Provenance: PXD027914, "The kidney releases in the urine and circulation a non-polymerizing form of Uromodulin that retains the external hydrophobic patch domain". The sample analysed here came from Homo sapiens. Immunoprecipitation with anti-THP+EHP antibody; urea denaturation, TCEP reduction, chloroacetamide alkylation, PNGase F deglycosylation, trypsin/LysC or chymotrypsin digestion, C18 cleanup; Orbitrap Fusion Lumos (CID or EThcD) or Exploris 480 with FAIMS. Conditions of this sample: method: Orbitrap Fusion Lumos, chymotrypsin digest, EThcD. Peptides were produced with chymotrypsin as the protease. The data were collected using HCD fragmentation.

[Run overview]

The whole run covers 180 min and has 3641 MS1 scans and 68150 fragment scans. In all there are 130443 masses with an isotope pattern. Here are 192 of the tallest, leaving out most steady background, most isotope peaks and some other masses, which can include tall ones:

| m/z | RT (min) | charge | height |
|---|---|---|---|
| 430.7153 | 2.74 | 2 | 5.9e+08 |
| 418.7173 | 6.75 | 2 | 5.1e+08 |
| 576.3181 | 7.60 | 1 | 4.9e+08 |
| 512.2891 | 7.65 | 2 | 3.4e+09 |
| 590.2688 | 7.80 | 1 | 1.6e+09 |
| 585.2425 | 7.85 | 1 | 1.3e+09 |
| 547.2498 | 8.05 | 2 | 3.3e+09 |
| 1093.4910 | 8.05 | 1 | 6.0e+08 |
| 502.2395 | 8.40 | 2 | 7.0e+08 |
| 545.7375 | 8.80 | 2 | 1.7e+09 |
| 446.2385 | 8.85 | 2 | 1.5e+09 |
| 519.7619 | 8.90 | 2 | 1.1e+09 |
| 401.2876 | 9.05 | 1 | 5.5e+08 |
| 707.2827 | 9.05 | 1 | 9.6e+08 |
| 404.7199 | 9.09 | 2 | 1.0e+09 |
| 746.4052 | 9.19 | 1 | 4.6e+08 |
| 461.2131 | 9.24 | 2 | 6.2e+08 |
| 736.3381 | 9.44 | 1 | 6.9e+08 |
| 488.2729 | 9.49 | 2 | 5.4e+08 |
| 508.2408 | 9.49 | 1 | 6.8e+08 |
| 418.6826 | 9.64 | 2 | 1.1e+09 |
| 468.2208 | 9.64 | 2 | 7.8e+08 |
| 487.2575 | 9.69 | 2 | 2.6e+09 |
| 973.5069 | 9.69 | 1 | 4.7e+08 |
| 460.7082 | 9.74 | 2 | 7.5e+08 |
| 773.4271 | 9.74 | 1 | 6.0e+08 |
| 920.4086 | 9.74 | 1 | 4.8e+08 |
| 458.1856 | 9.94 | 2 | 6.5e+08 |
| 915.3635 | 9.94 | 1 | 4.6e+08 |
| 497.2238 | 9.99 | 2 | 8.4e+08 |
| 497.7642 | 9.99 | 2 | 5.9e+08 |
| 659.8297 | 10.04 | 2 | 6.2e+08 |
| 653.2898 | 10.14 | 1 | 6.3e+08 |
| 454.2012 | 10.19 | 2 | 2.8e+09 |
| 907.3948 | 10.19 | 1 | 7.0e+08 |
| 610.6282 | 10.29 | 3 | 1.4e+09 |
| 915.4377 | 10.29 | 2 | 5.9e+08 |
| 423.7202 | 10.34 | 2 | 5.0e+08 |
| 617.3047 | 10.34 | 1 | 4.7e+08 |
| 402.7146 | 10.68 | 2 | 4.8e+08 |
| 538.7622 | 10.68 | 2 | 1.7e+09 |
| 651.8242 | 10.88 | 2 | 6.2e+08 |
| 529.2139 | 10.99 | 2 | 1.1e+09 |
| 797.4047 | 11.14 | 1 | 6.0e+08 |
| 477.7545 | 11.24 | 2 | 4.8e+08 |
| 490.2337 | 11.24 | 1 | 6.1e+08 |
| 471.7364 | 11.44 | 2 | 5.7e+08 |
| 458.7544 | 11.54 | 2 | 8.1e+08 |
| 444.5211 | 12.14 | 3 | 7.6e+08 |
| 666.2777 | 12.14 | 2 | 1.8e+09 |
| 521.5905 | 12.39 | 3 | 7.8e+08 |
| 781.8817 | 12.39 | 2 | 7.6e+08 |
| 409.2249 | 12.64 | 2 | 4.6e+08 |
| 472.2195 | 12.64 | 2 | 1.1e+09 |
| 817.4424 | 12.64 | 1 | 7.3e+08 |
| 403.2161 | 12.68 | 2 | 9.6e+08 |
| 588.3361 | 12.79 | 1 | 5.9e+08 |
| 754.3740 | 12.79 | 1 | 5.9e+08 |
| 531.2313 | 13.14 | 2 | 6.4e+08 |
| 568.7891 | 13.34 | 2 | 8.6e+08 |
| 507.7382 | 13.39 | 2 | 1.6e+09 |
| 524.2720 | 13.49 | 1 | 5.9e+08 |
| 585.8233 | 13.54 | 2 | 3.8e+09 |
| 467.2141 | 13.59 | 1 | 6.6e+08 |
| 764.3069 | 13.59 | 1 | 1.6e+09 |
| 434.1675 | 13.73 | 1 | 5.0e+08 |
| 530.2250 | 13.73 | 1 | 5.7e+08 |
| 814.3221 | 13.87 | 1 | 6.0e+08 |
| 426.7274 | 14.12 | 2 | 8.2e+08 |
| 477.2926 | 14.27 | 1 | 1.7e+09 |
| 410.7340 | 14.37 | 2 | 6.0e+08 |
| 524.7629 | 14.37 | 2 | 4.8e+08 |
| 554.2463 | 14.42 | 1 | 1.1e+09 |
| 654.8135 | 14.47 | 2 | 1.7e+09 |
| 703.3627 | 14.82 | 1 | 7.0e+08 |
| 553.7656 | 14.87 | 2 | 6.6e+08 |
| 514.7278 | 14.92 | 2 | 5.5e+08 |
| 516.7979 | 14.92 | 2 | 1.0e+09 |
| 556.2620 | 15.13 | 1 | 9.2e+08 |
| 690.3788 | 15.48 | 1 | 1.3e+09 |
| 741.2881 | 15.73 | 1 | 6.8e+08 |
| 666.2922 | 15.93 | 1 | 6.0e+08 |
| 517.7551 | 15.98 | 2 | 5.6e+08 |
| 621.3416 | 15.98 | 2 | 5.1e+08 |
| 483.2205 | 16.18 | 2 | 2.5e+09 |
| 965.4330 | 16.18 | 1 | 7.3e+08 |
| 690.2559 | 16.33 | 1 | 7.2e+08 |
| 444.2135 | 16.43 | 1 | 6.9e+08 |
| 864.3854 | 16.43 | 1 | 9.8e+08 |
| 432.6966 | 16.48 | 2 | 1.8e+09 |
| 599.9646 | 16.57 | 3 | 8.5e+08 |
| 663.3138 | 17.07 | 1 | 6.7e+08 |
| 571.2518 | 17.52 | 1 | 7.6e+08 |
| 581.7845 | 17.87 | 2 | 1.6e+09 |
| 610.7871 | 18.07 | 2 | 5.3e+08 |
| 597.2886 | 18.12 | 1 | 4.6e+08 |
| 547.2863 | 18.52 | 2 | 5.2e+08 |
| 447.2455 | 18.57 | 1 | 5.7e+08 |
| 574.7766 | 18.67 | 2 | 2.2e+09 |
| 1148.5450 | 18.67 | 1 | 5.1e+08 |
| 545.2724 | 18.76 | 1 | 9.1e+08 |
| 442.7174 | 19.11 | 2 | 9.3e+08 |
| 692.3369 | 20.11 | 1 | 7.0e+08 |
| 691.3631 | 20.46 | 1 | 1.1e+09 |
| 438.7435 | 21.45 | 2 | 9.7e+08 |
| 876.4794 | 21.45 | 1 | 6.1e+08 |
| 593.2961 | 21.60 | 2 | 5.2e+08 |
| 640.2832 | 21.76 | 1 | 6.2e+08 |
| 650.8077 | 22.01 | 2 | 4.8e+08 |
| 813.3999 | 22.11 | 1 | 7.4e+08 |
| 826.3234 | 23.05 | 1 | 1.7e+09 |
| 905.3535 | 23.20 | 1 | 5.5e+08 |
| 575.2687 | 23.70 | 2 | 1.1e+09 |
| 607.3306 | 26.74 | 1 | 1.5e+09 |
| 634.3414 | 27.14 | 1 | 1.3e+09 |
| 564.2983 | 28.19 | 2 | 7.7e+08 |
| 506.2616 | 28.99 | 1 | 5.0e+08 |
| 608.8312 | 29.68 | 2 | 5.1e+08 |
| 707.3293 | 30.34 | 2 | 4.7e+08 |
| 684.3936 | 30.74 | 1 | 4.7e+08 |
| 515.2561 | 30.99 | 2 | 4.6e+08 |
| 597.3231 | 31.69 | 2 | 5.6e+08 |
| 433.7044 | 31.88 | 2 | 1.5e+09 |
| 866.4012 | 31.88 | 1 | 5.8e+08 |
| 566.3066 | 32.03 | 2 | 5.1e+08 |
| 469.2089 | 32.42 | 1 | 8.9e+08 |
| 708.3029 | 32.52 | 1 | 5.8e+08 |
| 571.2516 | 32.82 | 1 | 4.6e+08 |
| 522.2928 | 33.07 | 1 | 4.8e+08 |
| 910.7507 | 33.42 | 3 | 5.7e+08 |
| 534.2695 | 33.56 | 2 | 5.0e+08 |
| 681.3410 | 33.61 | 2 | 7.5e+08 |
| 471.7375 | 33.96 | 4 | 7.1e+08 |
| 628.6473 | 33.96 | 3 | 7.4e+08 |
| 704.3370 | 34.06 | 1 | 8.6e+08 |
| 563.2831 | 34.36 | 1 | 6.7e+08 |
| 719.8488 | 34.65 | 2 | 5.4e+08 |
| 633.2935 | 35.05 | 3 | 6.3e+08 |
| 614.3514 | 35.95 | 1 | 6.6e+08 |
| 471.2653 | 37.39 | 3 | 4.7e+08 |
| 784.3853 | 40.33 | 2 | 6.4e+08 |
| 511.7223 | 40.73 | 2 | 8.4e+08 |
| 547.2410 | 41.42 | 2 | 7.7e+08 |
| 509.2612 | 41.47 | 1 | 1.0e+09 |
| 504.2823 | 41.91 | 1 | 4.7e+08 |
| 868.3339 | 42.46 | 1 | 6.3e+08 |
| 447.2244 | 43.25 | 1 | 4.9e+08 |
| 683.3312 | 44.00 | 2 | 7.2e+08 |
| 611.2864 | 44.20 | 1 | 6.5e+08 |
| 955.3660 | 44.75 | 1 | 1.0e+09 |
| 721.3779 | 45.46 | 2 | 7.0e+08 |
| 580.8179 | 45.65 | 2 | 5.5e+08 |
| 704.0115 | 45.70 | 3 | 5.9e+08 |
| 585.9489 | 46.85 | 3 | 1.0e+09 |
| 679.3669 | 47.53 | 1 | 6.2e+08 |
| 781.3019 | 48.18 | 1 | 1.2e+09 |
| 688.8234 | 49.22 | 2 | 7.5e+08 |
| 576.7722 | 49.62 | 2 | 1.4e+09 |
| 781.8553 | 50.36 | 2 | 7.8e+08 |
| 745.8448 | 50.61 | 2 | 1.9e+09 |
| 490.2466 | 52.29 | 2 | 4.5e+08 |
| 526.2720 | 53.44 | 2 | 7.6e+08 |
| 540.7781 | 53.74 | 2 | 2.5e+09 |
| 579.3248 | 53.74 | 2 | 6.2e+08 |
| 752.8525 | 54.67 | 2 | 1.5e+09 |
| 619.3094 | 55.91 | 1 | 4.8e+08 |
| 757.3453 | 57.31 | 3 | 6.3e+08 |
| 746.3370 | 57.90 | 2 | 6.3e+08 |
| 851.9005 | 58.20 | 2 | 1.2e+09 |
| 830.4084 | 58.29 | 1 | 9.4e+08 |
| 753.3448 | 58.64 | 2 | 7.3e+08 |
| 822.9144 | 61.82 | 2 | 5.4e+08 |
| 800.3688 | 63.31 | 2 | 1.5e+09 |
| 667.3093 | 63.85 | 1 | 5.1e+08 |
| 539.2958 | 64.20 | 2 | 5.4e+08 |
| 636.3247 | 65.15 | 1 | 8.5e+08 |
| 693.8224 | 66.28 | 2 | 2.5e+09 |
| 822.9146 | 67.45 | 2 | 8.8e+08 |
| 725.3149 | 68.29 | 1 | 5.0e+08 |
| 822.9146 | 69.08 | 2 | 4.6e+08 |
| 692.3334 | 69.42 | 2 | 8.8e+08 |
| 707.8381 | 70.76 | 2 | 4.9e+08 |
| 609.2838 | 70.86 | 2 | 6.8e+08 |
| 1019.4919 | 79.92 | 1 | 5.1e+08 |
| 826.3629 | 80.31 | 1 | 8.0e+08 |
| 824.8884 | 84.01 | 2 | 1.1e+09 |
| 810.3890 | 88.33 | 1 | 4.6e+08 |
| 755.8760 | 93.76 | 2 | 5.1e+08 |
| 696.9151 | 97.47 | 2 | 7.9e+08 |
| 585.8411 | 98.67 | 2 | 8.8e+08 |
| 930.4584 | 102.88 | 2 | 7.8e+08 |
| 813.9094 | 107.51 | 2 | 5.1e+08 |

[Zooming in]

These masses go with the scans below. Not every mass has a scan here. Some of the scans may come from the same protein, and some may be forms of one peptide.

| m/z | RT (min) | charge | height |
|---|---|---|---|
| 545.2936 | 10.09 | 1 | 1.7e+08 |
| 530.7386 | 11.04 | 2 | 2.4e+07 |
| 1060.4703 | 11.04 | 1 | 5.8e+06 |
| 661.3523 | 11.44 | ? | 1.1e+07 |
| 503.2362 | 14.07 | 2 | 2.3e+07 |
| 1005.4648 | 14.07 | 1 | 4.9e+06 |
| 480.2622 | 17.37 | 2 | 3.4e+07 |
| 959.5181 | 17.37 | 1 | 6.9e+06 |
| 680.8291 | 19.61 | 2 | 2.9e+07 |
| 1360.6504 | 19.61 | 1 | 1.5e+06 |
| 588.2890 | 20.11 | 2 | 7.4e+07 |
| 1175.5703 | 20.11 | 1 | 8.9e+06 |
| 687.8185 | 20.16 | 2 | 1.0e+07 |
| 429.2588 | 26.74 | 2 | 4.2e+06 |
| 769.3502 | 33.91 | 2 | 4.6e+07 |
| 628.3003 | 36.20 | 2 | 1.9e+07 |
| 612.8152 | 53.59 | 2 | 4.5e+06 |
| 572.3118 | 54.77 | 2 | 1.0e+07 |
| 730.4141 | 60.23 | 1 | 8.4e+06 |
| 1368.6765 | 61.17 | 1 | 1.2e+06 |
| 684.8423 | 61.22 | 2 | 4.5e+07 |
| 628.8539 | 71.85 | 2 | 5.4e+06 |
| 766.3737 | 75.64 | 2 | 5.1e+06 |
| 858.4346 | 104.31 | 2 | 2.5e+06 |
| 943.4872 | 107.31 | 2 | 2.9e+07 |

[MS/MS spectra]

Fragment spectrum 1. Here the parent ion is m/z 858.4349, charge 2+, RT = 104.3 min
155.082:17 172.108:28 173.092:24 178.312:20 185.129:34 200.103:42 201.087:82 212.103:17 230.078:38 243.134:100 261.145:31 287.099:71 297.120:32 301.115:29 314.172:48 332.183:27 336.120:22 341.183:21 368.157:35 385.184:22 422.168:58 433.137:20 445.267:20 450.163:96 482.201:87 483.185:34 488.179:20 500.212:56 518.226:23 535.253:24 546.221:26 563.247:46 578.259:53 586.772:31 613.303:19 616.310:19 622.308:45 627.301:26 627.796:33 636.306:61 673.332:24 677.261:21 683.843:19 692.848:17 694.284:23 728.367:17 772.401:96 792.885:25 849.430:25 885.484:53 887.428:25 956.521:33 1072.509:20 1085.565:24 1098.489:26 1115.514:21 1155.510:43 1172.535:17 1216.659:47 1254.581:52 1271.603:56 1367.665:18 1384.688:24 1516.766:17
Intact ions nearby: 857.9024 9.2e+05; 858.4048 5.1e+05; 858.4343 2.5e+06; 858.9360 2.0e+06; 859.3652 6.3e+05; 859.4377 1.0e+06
Matches:
1) QAGGADPDKFQGVIAEL 99%
Peak identities: 172.108 -> a2, 173.092 -> int AE-CO, 185.129 -> int IA, 200.103 -> b2, 201.087 -> int AE, 243.134 -> y2-H2O, 261.145 -> y2, 297.120 -> b4-NH3, 301.115 -> int GGAD, 314.172 -> y3-H2O, 332.183 -> y3, 341.183 -> int PDK, 368.157 -> b5-NH3, 385.184 -> b5, 445.267 -> y4, 482.201 -> b6-H2O, 483.185 -> b6-NH3, 500.212 -> b6, 578.259 -> b12-NH3(2+), 586.772 -> b12(2+), 616.310 -> int PDKFQ, 627.301 -> b13-H2O(2+), 627.796 -> b13-NH3(2+), 636.306 -> b13(2+), 673.332 -> int PDKFQG, 683.843 -> b14-H2O(2+), 692.848 -> b14(2+), 694.284 -> b8-H2O, 728.367 -> b15(2+), 792.885 -> b16(2+), 849.430 -> precursor-H2O(2+), 1098.489 -> b11-NH3, 1115.514 -> b11, 1155.510 -> b12-NH3, 1172.535 -> b12, 1216.659 -> y11, 1254.581 -> b13-NH3, 1271.603 -> b13, 1367.665 -> b14-NH3, 1384.688 -> b14, 1516.766 -> y15

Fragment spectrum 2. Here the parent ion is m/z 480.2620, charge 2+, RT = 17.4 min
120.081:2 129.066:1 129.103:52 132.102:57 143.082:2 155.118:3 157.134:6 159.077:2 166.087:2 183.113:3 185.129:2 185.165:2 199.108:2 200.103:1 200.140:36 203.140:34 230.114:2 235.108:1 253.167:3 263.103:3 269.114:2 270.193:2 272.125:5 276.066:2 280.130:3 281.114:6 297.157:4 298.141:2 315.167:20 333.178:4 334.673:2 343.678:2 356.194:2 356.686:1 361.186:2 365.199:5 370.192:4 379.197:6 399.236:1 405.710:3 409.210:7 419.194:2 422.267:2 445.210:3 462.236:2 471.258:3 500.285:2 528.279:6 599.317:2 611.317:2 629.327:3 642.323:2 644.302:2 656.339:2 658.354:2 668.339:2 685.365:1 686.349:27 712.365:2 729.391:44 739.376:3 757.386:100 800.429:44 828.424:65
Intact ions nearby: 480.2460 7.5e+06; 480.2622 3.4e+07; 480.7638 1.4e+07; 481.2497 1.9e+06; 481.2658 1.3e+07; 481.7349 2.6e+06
Matches:
1) LREETGAAL 95%
Peak identities: 129.066 -> int GA, 132.102 -> y1, 143.082 -> int AA, 159.077 -> int TG, 185.129 -> y2-H2O, 200.103 -> int GAA, 203.140 -> y2, 230.114 -> int TGA, 253.167 -> b2-NH3, 270.193 -> b2, 315.167 -> b5(2+), 334.673 -> b6-H2O(2+), 343.678 -> b6(2+), 370.192 -> b7-H2O(2+), 379.197 -> b7(2+), 399.236 -> b3, 405.710 -> b8-H2O(2+), 471.258 -> precursor-H2O(2+), 500.285 -> a4, 528.279 -> b4, 611.317 -> b5-H2O, 629.327 -> b5, 658.354 -> a6, 668.339 -> b6-H2O, 686.349 -> b6, 729.391 -> a7, 739.376 -> b7-H2O, 757.386 -> b7, 800.429 -> a8, 828.424 -> b8

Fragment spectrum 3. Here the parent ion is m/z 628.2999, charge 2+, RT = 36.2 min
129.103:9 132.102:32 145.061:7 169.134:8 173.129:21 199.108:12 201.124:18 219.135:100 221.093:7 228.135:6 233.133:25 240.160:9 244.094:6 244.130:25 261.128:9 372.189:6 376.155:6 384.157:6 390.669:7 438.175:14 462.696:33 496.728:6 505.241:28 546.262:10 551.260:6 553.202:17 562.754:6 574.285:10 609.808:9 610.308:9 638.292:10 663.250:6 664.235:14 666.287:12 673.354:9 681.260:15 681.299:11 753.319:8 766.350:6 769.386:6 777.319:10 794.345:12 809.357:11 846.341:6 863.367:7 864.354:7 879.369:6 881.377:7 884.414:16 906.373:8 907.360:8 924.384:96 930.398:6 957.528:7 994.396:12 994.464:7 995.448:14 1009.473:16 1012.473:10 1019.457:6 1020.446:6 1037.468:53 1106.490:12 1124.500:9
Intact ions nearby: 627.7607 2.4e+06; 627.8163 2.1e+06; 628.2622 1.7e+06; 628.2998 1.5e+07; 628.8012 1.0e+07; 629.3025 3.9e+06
Matches:
1) SGVQDGHQDISL 99%
Peak identities: 132.102 -> y1, 145.061 -> b2, 201.124 -> y2-H2O, 219.135 -> y2, 228.135 -> int VQ, 244.094 -> int QD, 244.130 -> b3, 372.189 -> b4, 438.175 -> int QDGH, 462.696 -> b9(2+), 562.754 -> b11(2+), 681.299 -> b7, 769.386 -> y7, 809.357 -> b8, 884.414 -> y8, 906.373 -> b9-H2O, 907.360 -> b9-NH3, 924.384 -> b9, 994.464 -> y9-H2O, 995.448 -> y9-NH3, 1009.473 -> a10, 1012.473 -> y9, 1019.457 -> b10-H2O, 1020.446 -> b10-NH3, 1037.468 -> b10, 1106.490 -> b11-H2O, 1124.500 -> b11

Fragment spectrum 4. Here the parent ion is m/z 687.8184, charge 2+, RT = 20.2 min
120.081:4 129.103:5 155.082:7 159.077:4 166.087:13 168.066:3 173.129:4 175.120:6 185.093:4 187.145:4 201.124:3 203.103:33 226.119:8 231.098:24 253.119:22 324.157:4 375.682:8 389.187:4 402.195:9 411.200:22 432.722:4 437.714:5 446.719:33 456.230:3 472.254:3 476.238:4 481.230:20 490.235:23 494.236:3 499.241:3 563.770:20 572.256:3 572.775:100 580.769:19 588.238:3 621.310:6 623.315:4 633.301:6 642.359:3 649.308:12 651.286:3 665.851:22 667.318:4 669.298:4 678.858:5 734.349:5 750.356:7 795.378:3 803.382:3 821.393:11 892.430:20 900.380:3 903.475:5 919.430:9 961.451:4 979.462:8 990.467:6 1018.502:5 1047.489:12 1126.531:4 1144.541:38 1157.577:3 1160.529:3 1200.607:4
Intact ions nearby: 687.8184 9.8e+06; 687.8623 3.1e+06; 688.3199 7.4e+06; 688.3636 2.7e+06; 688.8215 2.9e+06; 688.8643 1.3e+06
Matches:
1) TEPGAGQTHTAASF 99%
Peak identities: 120.081 -> immonium F, 155.082 -> int PG, 159.077 -> int AS, 166.087 -> y1, 203.103 -> a2, 226.119 -> int PGA, 231.098 -> b2, 253.119 -> y2, 324.157 -> y3, 411.200 -> int THTA, 563.770 -> y12-H2O(2+), 572.775 -> y12(2+), 633.301 -> y6, 734.349 -> y7, 919.430 -> y9, 990.467 -> y10, 1047.489 -> y11, 1126.531 -> y12-H2O, 1144.541 -> y12

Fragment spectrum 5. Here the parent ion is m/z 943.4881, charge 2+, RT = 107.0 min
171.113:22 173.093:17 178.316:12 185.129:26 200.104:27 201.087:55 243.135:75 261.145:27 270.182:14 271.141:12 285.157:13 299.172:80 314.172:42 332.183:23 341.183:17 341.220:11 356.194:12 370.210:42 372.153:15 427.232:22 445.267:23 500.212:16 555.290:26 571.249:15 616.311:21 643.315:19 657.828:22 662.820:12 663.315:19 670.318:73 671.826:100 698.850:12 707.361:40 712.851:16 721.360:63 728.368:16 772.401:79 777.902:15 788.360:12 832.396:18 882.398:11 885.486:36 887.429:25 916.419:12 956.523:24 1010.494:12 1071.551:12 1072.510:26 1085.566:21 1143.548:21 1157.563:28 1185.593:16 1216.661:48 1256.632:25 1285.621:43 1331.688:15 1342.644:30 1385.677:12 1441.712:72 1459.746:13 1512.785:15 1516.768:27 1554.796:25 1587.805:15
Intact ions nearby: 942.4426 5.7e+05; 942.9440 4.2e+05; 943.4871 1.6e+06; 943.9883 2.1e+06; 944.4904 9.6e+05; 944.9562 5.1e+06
Against scan 1, the neutral mass is about 170.11 Da heavier. Shared peaks include scan 1's y2, y3, y4, y11 and y15. Shifted by that mass: that scan's b2 to 370.210 (b4 here), b5 to 555.290 (b7 here), b6 to 670.318 (b8 here), b11 to 1285.621 (b13 here), b12 to 1342.644 (b14 here).
Matches:
1) VAQAGGADPDKFQGVIAEL 99%
Peak identities: 171.113 -> b2, 173.093 -> int AE-CO, 185.129 -> int IA, 200.104 -> int AQ, 201.087 -> int AE, 243.135 -> y2-H2O, 261.145 -> y2, 270.182 -> int GVI, 271.141 -> int AQA, 285.157 -> int QGV, 299.172 -> b3, 314.172 -> y3-H2O, 332.183 -> y3, 341.183 -> int PDK, 341.220 -> int GVIA, 370.210 -> b4, 427.232 -> b5, 445.267 -> y4, 555.290 -> b7, 616.311 -> int PDKFQ, 643.315 -> b13(2+), 657.828 -> y12-NH3(2+), 662.820 -> b14-H2O(2+), 663.315 -> b14-NH3(2+), 670.318 -> b8, 671.826 -> b14(2+), 712.851 -> b15-NH3(2+), 721.360 -> b15(2+), 777.902 -> b16(2+), 882.398 -> b10, 1010.494 -> b11, 1157.563 -> b12, 1216.661 -> y11, 1285.621 -> b13, 1331.688 -> y12, 1342.644 -> b14, 1441.712 -> b15, 1459.746 -> y14, 1516.768 -> y15, 1554.796 -> b16, 1587.805 -> y16

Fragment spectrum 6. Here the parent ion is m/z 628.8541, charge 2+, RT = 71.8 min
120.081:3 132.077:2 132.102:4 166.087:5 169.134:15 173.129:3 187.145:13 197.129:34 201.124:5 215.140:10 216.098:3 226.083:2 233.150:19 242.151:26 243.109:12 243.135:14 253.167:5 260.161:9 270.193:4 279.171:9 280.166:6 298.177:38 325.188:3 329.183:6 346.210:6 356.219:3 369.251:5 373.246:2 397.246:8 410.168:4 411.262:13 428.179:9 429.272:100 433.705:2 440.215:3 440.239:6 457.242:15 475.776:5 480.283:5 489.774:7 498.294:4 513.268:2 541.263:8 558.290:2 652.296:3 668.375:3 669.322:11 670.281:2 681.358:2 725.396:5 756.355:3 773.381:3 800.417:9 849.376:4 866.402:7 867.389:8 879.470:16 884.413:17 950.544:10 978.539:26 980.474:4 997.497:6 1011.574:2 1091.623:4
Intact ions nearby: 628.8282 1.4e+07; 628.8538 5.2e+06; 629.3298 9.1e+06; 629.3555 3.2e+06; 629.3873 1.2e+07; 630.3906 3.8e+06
Matches:
1) IRPATEGPGVLF 99%
Peak identities: 120.081 -> immonium F, 166.087 -> y1, 253.167 -> b2-NH3, 270.193 -> b2, 279.171 -> y2, 440.239 -> b9(2+), 489.774 -> b10(2+), 668.375 -> b6, 725.396 -> b7, 879.470 -> b9, 950.544 -> a10, 978.539 -> b10, 1091.623 -> b11

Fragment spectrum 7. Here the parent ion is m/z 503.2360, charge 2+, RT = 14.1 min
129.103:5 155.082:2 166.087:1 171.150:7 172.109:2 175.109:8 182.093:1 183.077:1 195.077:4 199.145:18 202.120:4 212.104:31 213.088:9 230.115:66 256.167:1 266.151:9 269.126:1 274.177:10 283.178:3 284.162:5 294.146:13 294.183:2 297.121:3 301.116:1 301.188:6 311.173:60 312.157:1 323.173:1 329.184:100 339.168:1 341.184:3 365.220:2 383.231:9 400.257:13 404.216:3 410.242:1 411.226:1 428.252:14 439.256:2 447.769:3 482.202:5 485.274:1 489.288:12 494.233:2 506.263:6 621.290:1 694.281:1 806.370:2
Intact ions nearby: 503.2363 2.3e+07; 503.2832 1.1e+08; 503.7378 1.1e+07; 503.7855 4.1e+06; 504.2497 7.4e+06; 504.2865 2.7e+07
Matches:
1) QAGGADPDKF 90%
Peak identities: 166.087 -> y1, 172.109 -> a2, 182.093 -> b2-H2O, 183.077 -> b2-NH3, 294.183 -> y2, 297.121 -> b4-NH3, 482.202 -> b6-H2O, 494.233 -> precursor-H2O(2+), 506.263 -> y4, 621.290 -> y5, 694.281 -> b8-H2O, 806.370 -> y8

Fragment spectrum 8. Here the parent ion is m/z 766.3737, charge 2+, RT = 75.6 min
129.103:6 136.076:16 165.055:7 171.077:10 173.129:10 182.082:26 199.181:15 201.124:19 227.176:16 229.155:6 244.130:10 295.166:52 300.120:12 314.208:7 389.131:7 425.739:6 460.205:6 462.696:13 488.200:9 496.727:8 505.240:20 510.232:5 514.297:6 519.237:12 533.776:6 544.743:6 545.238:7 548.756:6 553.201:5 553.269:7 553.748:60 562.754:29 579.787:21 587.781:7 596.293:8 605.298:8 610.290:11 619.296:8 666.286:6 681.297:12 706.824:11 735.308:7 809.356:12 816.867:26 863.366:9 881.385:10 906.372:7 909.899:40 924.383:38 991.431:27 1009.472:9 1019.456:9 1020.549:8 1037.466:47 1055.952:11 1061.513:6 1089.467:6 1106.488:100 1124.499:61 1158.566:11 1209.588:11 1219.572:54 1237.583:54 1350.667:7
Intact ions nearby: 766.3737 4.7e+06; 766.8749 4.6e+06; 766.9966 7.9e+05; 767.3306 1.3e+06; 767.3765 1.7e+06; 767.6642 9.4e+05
Against scan 3, the neutral mass is about 276.15 Da heavier. Recurring here: that scan's b3, b7, b8, b9, b9(2+), b10, b11 and b11(2+).
Matches:
1) SGVQDGHQDISLLY 99%
Peak identities: 136.076 -> immonium Y, 173.129 -> int IS-CO, 182.082 -> y1, 199.181 -> int LL-CO, 201.124 -> int IS, 227.176 -> int LL, 244.130 -> b3, 295.166 -> y2, 314.208 -> int ISL, 462.696 -> b9(2+), 510.232 -> b10-H2O(2+), 519.237 -> b10(2+), 553.748 -> b11-H2O(2+), 562.754 -> b11(2+), 610.290 -> b12-H2O(2+), 619.296 -> b12(2+), 681.297 -> b7, 809.356 -> b8, 906.372 -> b9-H2O, 924.383 -> b9, 1009.472 -> a10, 1019.456 -> b10-H2O, 1037.466 -> b10, 1106.488 -> b11-H2O, 1124.499 -> b11, 1209.588 -> a12, 1219.572 -> b12-H2O, 1237.583 -> b12, 1350.667 -> b13

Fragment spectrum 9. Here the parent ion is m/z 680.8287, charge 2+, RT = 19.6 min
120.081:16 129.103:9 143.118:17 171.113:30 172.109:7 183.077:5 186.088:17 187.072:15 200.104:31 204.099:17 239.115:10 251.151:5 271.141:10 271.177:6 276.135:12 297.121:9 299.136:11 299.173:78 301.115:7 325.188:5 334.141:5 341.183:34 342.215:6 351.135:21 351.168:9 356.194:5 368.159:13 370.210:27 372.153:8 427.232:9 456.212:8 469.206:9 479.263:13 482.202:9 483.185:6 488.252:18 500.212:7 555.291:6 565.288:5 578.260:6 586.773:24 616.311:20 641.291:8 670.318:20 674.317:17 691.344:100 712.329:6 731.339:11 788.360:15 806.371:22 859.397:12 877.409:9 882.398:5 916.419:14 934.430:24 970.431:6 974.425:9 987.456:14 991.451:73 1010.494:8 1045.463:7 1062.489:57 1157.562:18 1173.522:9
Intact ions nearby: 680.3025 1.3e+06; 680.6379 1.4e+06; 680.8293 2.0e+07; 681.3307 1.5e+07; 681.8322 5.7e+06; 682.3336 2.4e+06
Relative to scan 5, the neutral mass is about 525.32 Da lighter. The peaks in common include scan 5's b3, b4, b5, b7, b8, b10, b11 and b12. Shifted by that mass: scan 5's y11 to 691.344 (y6 here), y12 to 806.371 (y7 here), y14 to 934.430 (y9 here), y15 to 991.451 (y10 here), y16 to 1062.489 (y11 here).
Matches:
1) VAQAGGADPDKFQG 99%
Peak identities: 120.081 -> immonium F, 143.118 -> a2, 171.113 -> b2, 172.109 -> int AQ-CO, 186.088 -> y2-H2O, 187.072 -> y2-NH3, 200.104 -> int AQ, 204.099 -> y2, 271.141 -> int AQA, 271.177 -> a3, 276.135 -> int FQ, 299.173 -> b3, 301.115 -> int GGAD, 334.141 -> y3-NH3, 341.183 -> int PDK, 342.215 -> a4, 351.168 -> y3, 370.210 -> b4, 427.232 -> b5, 456.212 -> int DPDK, 479.263 -> y4, 488.252 -> int PDKF, 555.291 -> b7, 586.773 -> y12-H2O(2+), 616.311 -> int PDKFQ, 670.318 -> b8, 674.317 -> y6-NH3, 691.344 -> y6, 788.360 -> y7-H2O, 806.371 -> y7, 859.397 -> y8-H2O, 877.409 -> y8, 882.398 -> b10, 916.419 -> y9-H2O, 934.430 -> y9, 974.425 -> y10-NH3, 991.451 -> y10, 1010.494 -> b11, 1045.463 -> y11-NH3, 1062.489 -> y11, 1157.562 -> b12, 1173.522 -> y12-NH3

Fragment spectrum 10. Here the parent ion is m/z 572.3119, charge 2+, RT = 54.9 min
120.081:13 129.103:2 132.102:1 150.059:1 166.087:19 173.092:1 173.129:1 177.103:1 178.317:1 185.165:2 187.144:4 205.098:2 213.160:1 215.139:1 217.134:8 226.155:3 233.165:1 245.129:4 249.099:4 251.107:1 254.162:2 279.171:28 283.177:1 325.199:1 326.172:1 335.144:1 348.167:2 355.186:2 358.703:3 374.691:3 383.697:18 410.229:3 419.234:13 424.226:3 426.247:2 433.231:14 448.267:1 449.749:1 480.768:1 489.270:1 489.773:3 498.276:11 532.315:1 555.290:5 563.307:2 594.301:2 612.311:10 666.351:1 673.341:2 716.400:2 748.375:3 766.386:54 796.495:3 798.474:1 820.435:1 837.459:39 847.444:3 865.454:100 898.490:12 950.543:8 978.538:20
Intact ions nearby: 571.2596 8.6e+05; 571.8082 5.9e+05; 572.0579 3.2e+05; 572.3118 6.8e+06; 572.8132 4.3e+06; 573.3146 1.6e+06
Against scan 6, this peptide measures about 113.08 Da lighter. Recurring here: that scan's y1 and y2. Moved by the same mass, divided by the ion's charge: scan 6's b6 to 555.290 (b5 here), b7 to 612.311 (b6 here), b9 to 766.386 (b8 here), b9(2+) to 383.697 (b8(2+) here), b10 to 865.454 (b9 here).
Matches:
1) RPATEGPGVLF 99%
Peak identities: 120.081 -> immonium F, 166.087 -> y1, 173.092 -> int AT, 185.165 -> int VL-CO, 213.160 -> int VL, 254.162 -> b2, 279.171 -> y2, 325.199 -> b3, 355.186 -> b7(2+), 374.691 -> b8-H2O(2+), 383.697 -> b8(2+), 424.226 -> b9-H2O(2+), 426.247 -> b4, 433.231 -> b9(2+), 480.768 -> b10-H2O(2+), 489.773 -> b10(2+), 532.315 -> y5, 555.290 -> b5, 563.307 -> precursor-H2O(2+), 594.301 -> b6-H2O, 612.311 -> b6, 748.375 -> b8-H2O, 766.386 -> b8, 837.459 -> a9, 847.444 -> b9-H2O, 865.454 -> b9, 950.543 -> a10, 978.538 -> b10

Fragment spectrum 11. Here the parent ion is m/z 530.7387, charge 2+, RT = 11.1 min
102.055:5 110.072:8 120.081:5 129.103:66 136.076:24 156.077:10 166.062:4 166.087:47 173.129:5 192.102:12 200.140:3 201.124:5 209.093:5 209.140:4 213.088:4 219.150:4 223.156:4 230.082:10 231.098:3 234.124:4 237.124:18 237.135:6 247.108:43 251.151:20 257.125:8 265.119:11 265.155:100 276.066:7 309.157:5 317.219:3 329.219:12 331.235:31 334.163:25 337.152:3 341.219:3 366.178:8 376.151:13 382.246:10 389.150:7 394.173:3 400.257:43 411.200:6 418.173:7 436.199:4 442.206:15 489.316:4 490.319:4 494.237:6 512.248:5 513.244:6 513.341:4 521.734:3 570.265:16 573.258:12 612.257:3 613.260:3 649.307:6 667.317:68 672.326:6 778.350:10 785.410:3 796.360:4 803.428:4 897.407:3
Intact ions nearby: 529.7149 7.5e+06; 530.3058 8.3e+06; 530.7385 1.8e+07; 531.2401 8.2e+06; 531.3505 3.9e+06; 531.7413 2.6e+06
Matches:
1) YTEPGAGQTH 99%
Peak identities: 102.055 -> immonium E, 110.072 -> immonium H, 136.076 -> immonium Y, 156.077 -> y1, 237.124 -> a2, 247.108 -> b2-H2O, 257.125 -> y2, 265.119 -> b2, 334.163 -> y7(2+), 376.151 -> b3-H2O, 411.200 -> int PGAGQ, 442.206 -> y4, 512.248 -> int PGAGQT, 513.244 -> y5, 521.734 -> precursor-H2O(2+), 570.265 -> y6, 649.307 -> y7-H2O, 667.317 -> y7, 778.350 -> y8-H2O, 796.360 -> y8, 897.407 -> y9

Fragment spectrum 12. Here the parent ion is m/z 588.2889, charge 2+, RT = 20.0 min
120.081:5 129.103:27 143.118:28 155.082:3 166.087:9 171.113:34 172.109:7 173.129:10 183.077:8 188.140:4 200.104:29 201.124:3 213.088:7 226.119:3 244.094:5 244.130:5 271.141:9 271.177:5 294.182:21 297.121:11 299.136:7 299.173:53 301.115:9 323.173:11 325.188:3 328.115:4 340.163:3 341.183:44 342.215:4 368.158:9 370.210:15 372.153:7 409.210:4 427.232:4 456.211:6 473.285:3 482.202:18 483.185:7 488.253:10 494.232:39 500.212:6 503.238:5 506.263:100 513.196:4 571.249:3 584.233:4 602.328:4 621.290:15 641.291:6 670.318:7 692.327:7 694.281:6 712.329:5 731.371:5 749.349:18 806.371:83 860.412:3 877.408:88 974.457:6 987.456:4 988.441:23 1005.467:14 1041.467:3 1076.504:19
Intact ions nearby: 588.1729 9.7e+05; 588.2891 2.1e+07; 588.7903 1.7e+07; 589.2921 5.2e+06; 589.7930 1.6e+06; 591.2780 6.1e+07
Against scan 7, the neutral mass is about 170.11 Da heavier. Recurring here: scan 7's y1, y2, y4, y5 and y8.
Matches:
1) VAQAGGADPDKF 99%
Peak identities: 120.081 -> immonium F, 143.118 -> a2, 166.087 -> y1, 171.113 -> b2, 172.109 -> int AQ-CO, 200.104 -> int AQ, 213.088 -> int DP, 244.094 -> int GAD, 244.130 -> int DK, 271.141 -> int AQA, 271.177 -> a3, 294.182 -> y2, 299.173 -> b3, 301.115 -> int GGAD, 328.115 -> int DPD, 341.183 -> int PDK, 342.215 -> a4, 370.210 -> b4, 409.210 -> y3, 427.232 -> b5, 456.211 -> int DPDK, 488.253 -> y4-H2O, 494.232 -> y10-H2O(2+), 503.238 -> y10(2+), 506.263 -> y4, 621.290 -> y5, 670.318 -> b8, 692.327 -> y6, 749.349 -> y7, 806.371 -> y8, 877.408 -> y9, 987.456 -> y10-H2O, 988.441 -> y10-NH3, 1005.467 -> y10, 1076.504 -> y11

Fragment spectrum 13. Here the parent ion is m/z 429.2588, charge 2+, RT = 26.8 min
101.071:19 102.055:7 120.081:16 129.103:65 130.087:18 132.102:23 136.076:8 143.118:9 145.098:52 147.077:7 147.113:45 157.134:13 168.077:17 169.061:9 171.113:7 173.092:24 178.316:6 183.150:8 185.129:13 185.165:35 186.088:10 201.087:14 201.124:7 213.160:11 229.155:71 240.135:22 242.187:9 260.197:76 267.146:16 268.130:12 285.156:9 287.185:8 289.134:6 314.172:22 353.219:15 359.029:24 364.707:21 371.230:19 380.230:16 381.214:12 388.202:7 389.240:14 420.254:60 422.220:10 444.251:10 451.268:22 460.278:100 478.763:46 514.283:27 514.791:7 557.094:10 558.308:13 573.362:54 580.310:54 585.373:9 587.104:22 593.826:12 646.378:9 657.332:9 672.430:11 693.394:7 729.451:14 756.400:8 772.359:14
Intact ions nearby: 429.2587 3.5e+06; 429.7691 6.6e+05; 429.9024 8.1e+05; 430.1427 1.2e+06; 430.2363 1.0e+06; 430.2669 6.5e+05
Matches:
1) QGVIAELK 99%
Peak identities: 101.071 -> a1, 102.055 -> immonium E, 129.103 -> y1-H2O, 130.087 -> y1-NH3, 147.113 -> y1, 157.134 -> int IA-CO, 168.077 -> b2-H2O, 169.061 -> b2-NH3, 173.092 -> int AE-CO, 185.129 -> int IA, 185.165 -> int VI-CO, 186.088 -> b2, 201.087 -> int AE, 213.160 -> int VI, 242.187 -> y2-H2O, 260.197 -> y2, 267.146 -> b3-H2O, 268.130 -> b3-NH3, 285.156 -> b3, 287.185 -> y5(2+), 314.172 -> int IAE, 371.230 -> y3-H2O, 380.230 -> b4-H2O, 381.214 -> b4-NH3, 389.240 -> y3, 420.254 -> precursor-H2O(2+), 451.268 -> b5-H2O, 460.278 -> y4, 573.362 -> y5, 580.310 -> b6-H2O, 672.430 -> y6, 693.394 -> b7-H2O, 729.451 -> y7

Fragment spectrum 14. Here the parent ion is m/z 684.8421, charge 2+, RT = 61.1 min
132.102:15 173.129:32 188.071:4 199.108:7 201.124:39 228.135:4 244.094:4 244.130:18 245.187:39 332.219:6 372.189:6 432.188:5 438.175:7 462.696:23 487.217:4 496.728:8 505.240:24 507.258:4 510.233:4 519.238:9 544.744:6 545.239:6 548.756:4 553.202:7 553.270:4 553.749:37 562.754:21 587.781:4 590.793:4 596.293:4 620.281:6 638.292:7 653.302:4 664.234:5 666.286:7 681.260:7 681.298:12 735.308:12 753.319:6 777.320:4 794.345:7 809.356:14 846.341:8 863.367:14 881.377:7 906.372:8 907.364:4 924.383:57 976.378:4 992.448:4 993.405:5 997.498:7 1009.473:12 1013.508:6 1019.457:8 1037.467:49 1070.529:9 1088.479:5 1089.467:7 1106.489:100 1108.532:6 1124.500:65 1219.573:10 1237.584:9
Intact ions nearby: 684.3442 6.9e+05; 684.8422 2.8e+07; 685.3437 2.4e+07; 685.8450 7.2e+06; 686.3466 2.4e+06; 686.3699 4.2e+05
Compared with scan 3, this peptide measures about 113.08 Da heavier. The peaks in common include scan 3's b7, b8, b9, b9(2+), b10, b11, b11(2+) and y1. Moved by the same mass: that scan's y2 to 332.219 (y3 here), y8 to 997.498 (y9 here).
Matches:
1) SGVQDGHQDISLL 99%
Peak identities: 132.102 -> y1, 173.129 -> int IS-CO, 201.124 -> int IS, 228.135 -> int VQ, 244.094 -> int QD, 244.130 -> b3, 245.187 -> y2, 332.219 -> y3, 372.189 -> b4, 438.175 -> int QDGH, 462.696 -> b9(2+), 487.217 -> b5, 510.233 -> b10-H2O(2+), 519.238 -> b10(2+), 553.749 -> b11-H2O(2+), 562.754 -> b11(2+), 653.302 -> a7, 681.298 -> b7, 809.356 -> b8, 906.372 -> b9-H2O, 907.364 -> b9-NH3, 924.383 -> b9, 997.498 -> y9, 1009.473 -> a10, 1019.457 -> b10-H2O, 1037.467 -> b10, 1106.489 -> b11-H2O, 1108.532 -> y10-NH3, 1124.500 -> b11, 1219.573 -> b12-H2O, 1237.584 -> b12

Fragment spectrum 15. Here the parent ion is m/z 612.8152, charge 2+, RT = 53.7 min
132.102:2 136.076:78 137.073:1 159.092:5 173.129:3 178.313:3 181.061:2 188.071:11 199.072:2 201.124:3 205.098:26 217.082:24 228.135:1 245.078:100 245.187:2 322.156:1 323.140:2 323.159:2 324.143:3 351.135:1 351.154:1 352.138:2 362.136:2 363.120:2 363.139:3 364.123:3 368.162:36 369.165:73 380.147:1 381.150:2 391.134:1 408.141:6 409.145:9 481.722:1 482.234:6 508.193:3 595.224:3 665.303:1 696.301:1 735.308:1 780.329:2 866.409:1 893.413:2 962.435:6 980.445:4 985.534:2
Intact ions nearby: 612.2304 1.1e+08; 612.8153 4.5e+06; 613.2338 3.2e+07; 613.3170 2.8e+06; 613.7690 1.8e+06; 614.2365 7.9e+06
Compared with scan 14, the neutral mass is about 144.05 Da lighter. Shared peaks include scan 14's y1 and y2. Shifted by that mass: that scan's b4 to 228.135 (b2 here), b8 to 665.303 (b6 here), b9 to 780.329 (b7 here), b10 to 893.413 (b8 here), b11 to 980.445 (b9 here).
Matches:
1) VQDGHQDISLL 90%
Peak identities: 132.102 -> y1, 228.135 -> b2, 245.187 -> y2, 481.722 -> b9-H2O(2+), 665.303 -> b6, 780.329 -> b7, 893.413 -> b8, 962.435 -> b9-H2O, 980.445 -> b9

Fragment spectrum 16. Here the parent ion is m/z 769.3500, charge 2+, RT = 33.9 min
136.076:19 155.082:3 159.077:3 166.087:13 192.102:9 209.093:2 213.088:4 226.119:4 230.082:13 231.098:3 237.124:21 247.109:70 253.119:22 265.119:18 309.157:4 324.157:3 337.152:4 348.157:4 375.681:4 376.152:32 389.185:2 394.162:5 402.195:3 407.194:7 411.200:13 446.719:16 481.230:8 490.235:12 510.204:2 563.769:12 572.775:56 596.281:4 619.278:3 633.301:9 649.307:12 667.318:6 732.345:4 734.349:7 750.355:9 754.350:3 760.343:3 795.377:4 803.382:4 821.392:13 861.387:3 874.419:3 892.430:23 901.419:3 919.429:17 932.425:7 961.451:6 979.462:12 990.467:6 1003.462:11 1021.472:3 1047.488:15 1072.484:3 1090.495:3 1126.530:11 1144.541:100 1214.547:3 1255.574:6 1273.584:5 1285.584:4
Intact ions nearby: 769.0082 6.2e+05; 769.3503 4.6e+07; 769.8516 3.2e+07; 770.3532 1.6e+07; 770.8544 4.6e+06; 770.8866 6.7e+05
Against scan 4, this peptide measures about 163.06 Da heavier. The peaks in common include scan 4's y3, y6, y7, y9, y10, y11, y12 and y12(2+). Moved by the same mass: scan 4's b2 to 394.162 (b3 here).
Matches:
1) YTEPGAGQTHTAASF 99%
Peak identities: 136.076 -> immonium Y, 155.082 -> int PG, 159.077 -> int AS, 166.087 -> y1, 213.088 -> int TE-H2O, 226.119 -> int PGA, 231.098 -> int TE, 237.124 -> a2, 247.109 -> b2-H2O, 253.119 -> y2, 265.119 -> b2, 324.157 -> y3, 376.152 -> b3-H2O, 394.162 -> b3, 411.200 -> int THTA, 563.769 -> y12-H2O(2+), 572.775 -> y12(2+), 619.278 -> b6, 633.301 -> y6, 734.349 -> y7, 760.343 -> precursor-H2O(2+), 901.419 -> y9-H2O, 919.429 -> y9, 990.467 -> y10, 1047.488 -> y11, 1126.530 -> y12-H2O, 1144.541 -> y12, 1214.547 -> b12, 1255.574 -> y13-H2O, 1273.584 -> y13, 1285.584 -> b13

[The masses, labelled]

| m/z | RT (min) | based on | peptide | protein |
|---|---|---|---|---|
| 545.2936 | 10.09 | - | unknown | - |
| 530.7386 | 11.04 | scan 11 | YTEPGAGQTH | COL18A1 |
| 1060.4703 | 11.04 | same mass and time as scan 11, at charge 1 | YTEPGAGQTH | COL18A1 |
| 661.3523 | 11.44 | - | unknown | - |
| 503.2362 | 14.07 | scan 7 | QAGGADPDKF | COL18A1 |
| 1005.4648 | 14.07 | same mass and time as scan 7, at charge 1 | QAGGADPDKF | COL18A1 |
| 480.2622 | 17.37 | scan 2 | LREETGAAL | COL18A1 |
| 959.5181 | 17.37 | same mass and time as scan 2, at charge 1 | LREETGAAL | COL18A1 |
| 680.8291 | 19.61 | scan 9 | VAQAGGADPDKFQG | COL18A1 |
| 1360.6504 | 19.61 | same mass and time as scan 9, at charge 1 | VAQAGGADPDKFQG | COL18A1 |
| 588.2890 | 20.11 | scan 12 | VAQAGGADPDKF | COL18A1 |
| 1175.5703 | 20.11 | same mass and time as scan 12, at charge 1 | VAQAGGADPDKF | COL18A1 |
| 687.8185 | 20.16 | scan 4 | TEPGAGQTHTAASF | COL18A1 |
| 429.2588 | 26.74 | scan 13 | QGVIAELK | COL18A1 |
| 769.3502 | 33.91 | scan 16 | YTEPGAGQTHTAASF | COL18A1 |
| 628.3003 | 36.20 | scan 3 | SGVQDGHQDISL | COL18A1 |
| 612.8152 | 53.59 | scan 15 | VQDGHQDISLL | COL18A1 |
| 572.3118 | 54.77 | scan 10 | RPATEGPGVLF | COL18A1 |
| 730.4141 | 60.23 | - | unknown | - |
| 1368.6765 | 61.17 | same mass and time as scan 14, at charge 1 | SGVQDGHQDISLL | COL18A1 |
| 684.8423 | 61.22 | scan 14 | SGVQDGHQDISLL | COL18A1 |
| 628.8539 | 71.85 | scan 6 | IRPATEGPGVLF | COL18A1 |
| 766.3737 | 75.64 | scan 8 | SGVQDGHQDISLLY | COL18A1 |
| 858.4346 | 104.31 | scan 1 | QAGGADPDKFQGVIAEL | COL18A1 |
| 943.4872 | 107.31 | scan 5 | VAQAGGADPDKFQGVIAEL | COL18A1 |

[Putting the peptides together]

- Scans 1, 2, 3, 4, 5, 6, 7, 8, 9, 10, 11, 12, 13, 14, 15 and 16: 16 peptides of Collagen alpha-1(XVIII) chain (COL18A1, P39060). These scans cover residues 513-524, 541-568, 620-639 and 677-685 of its 1754 residues.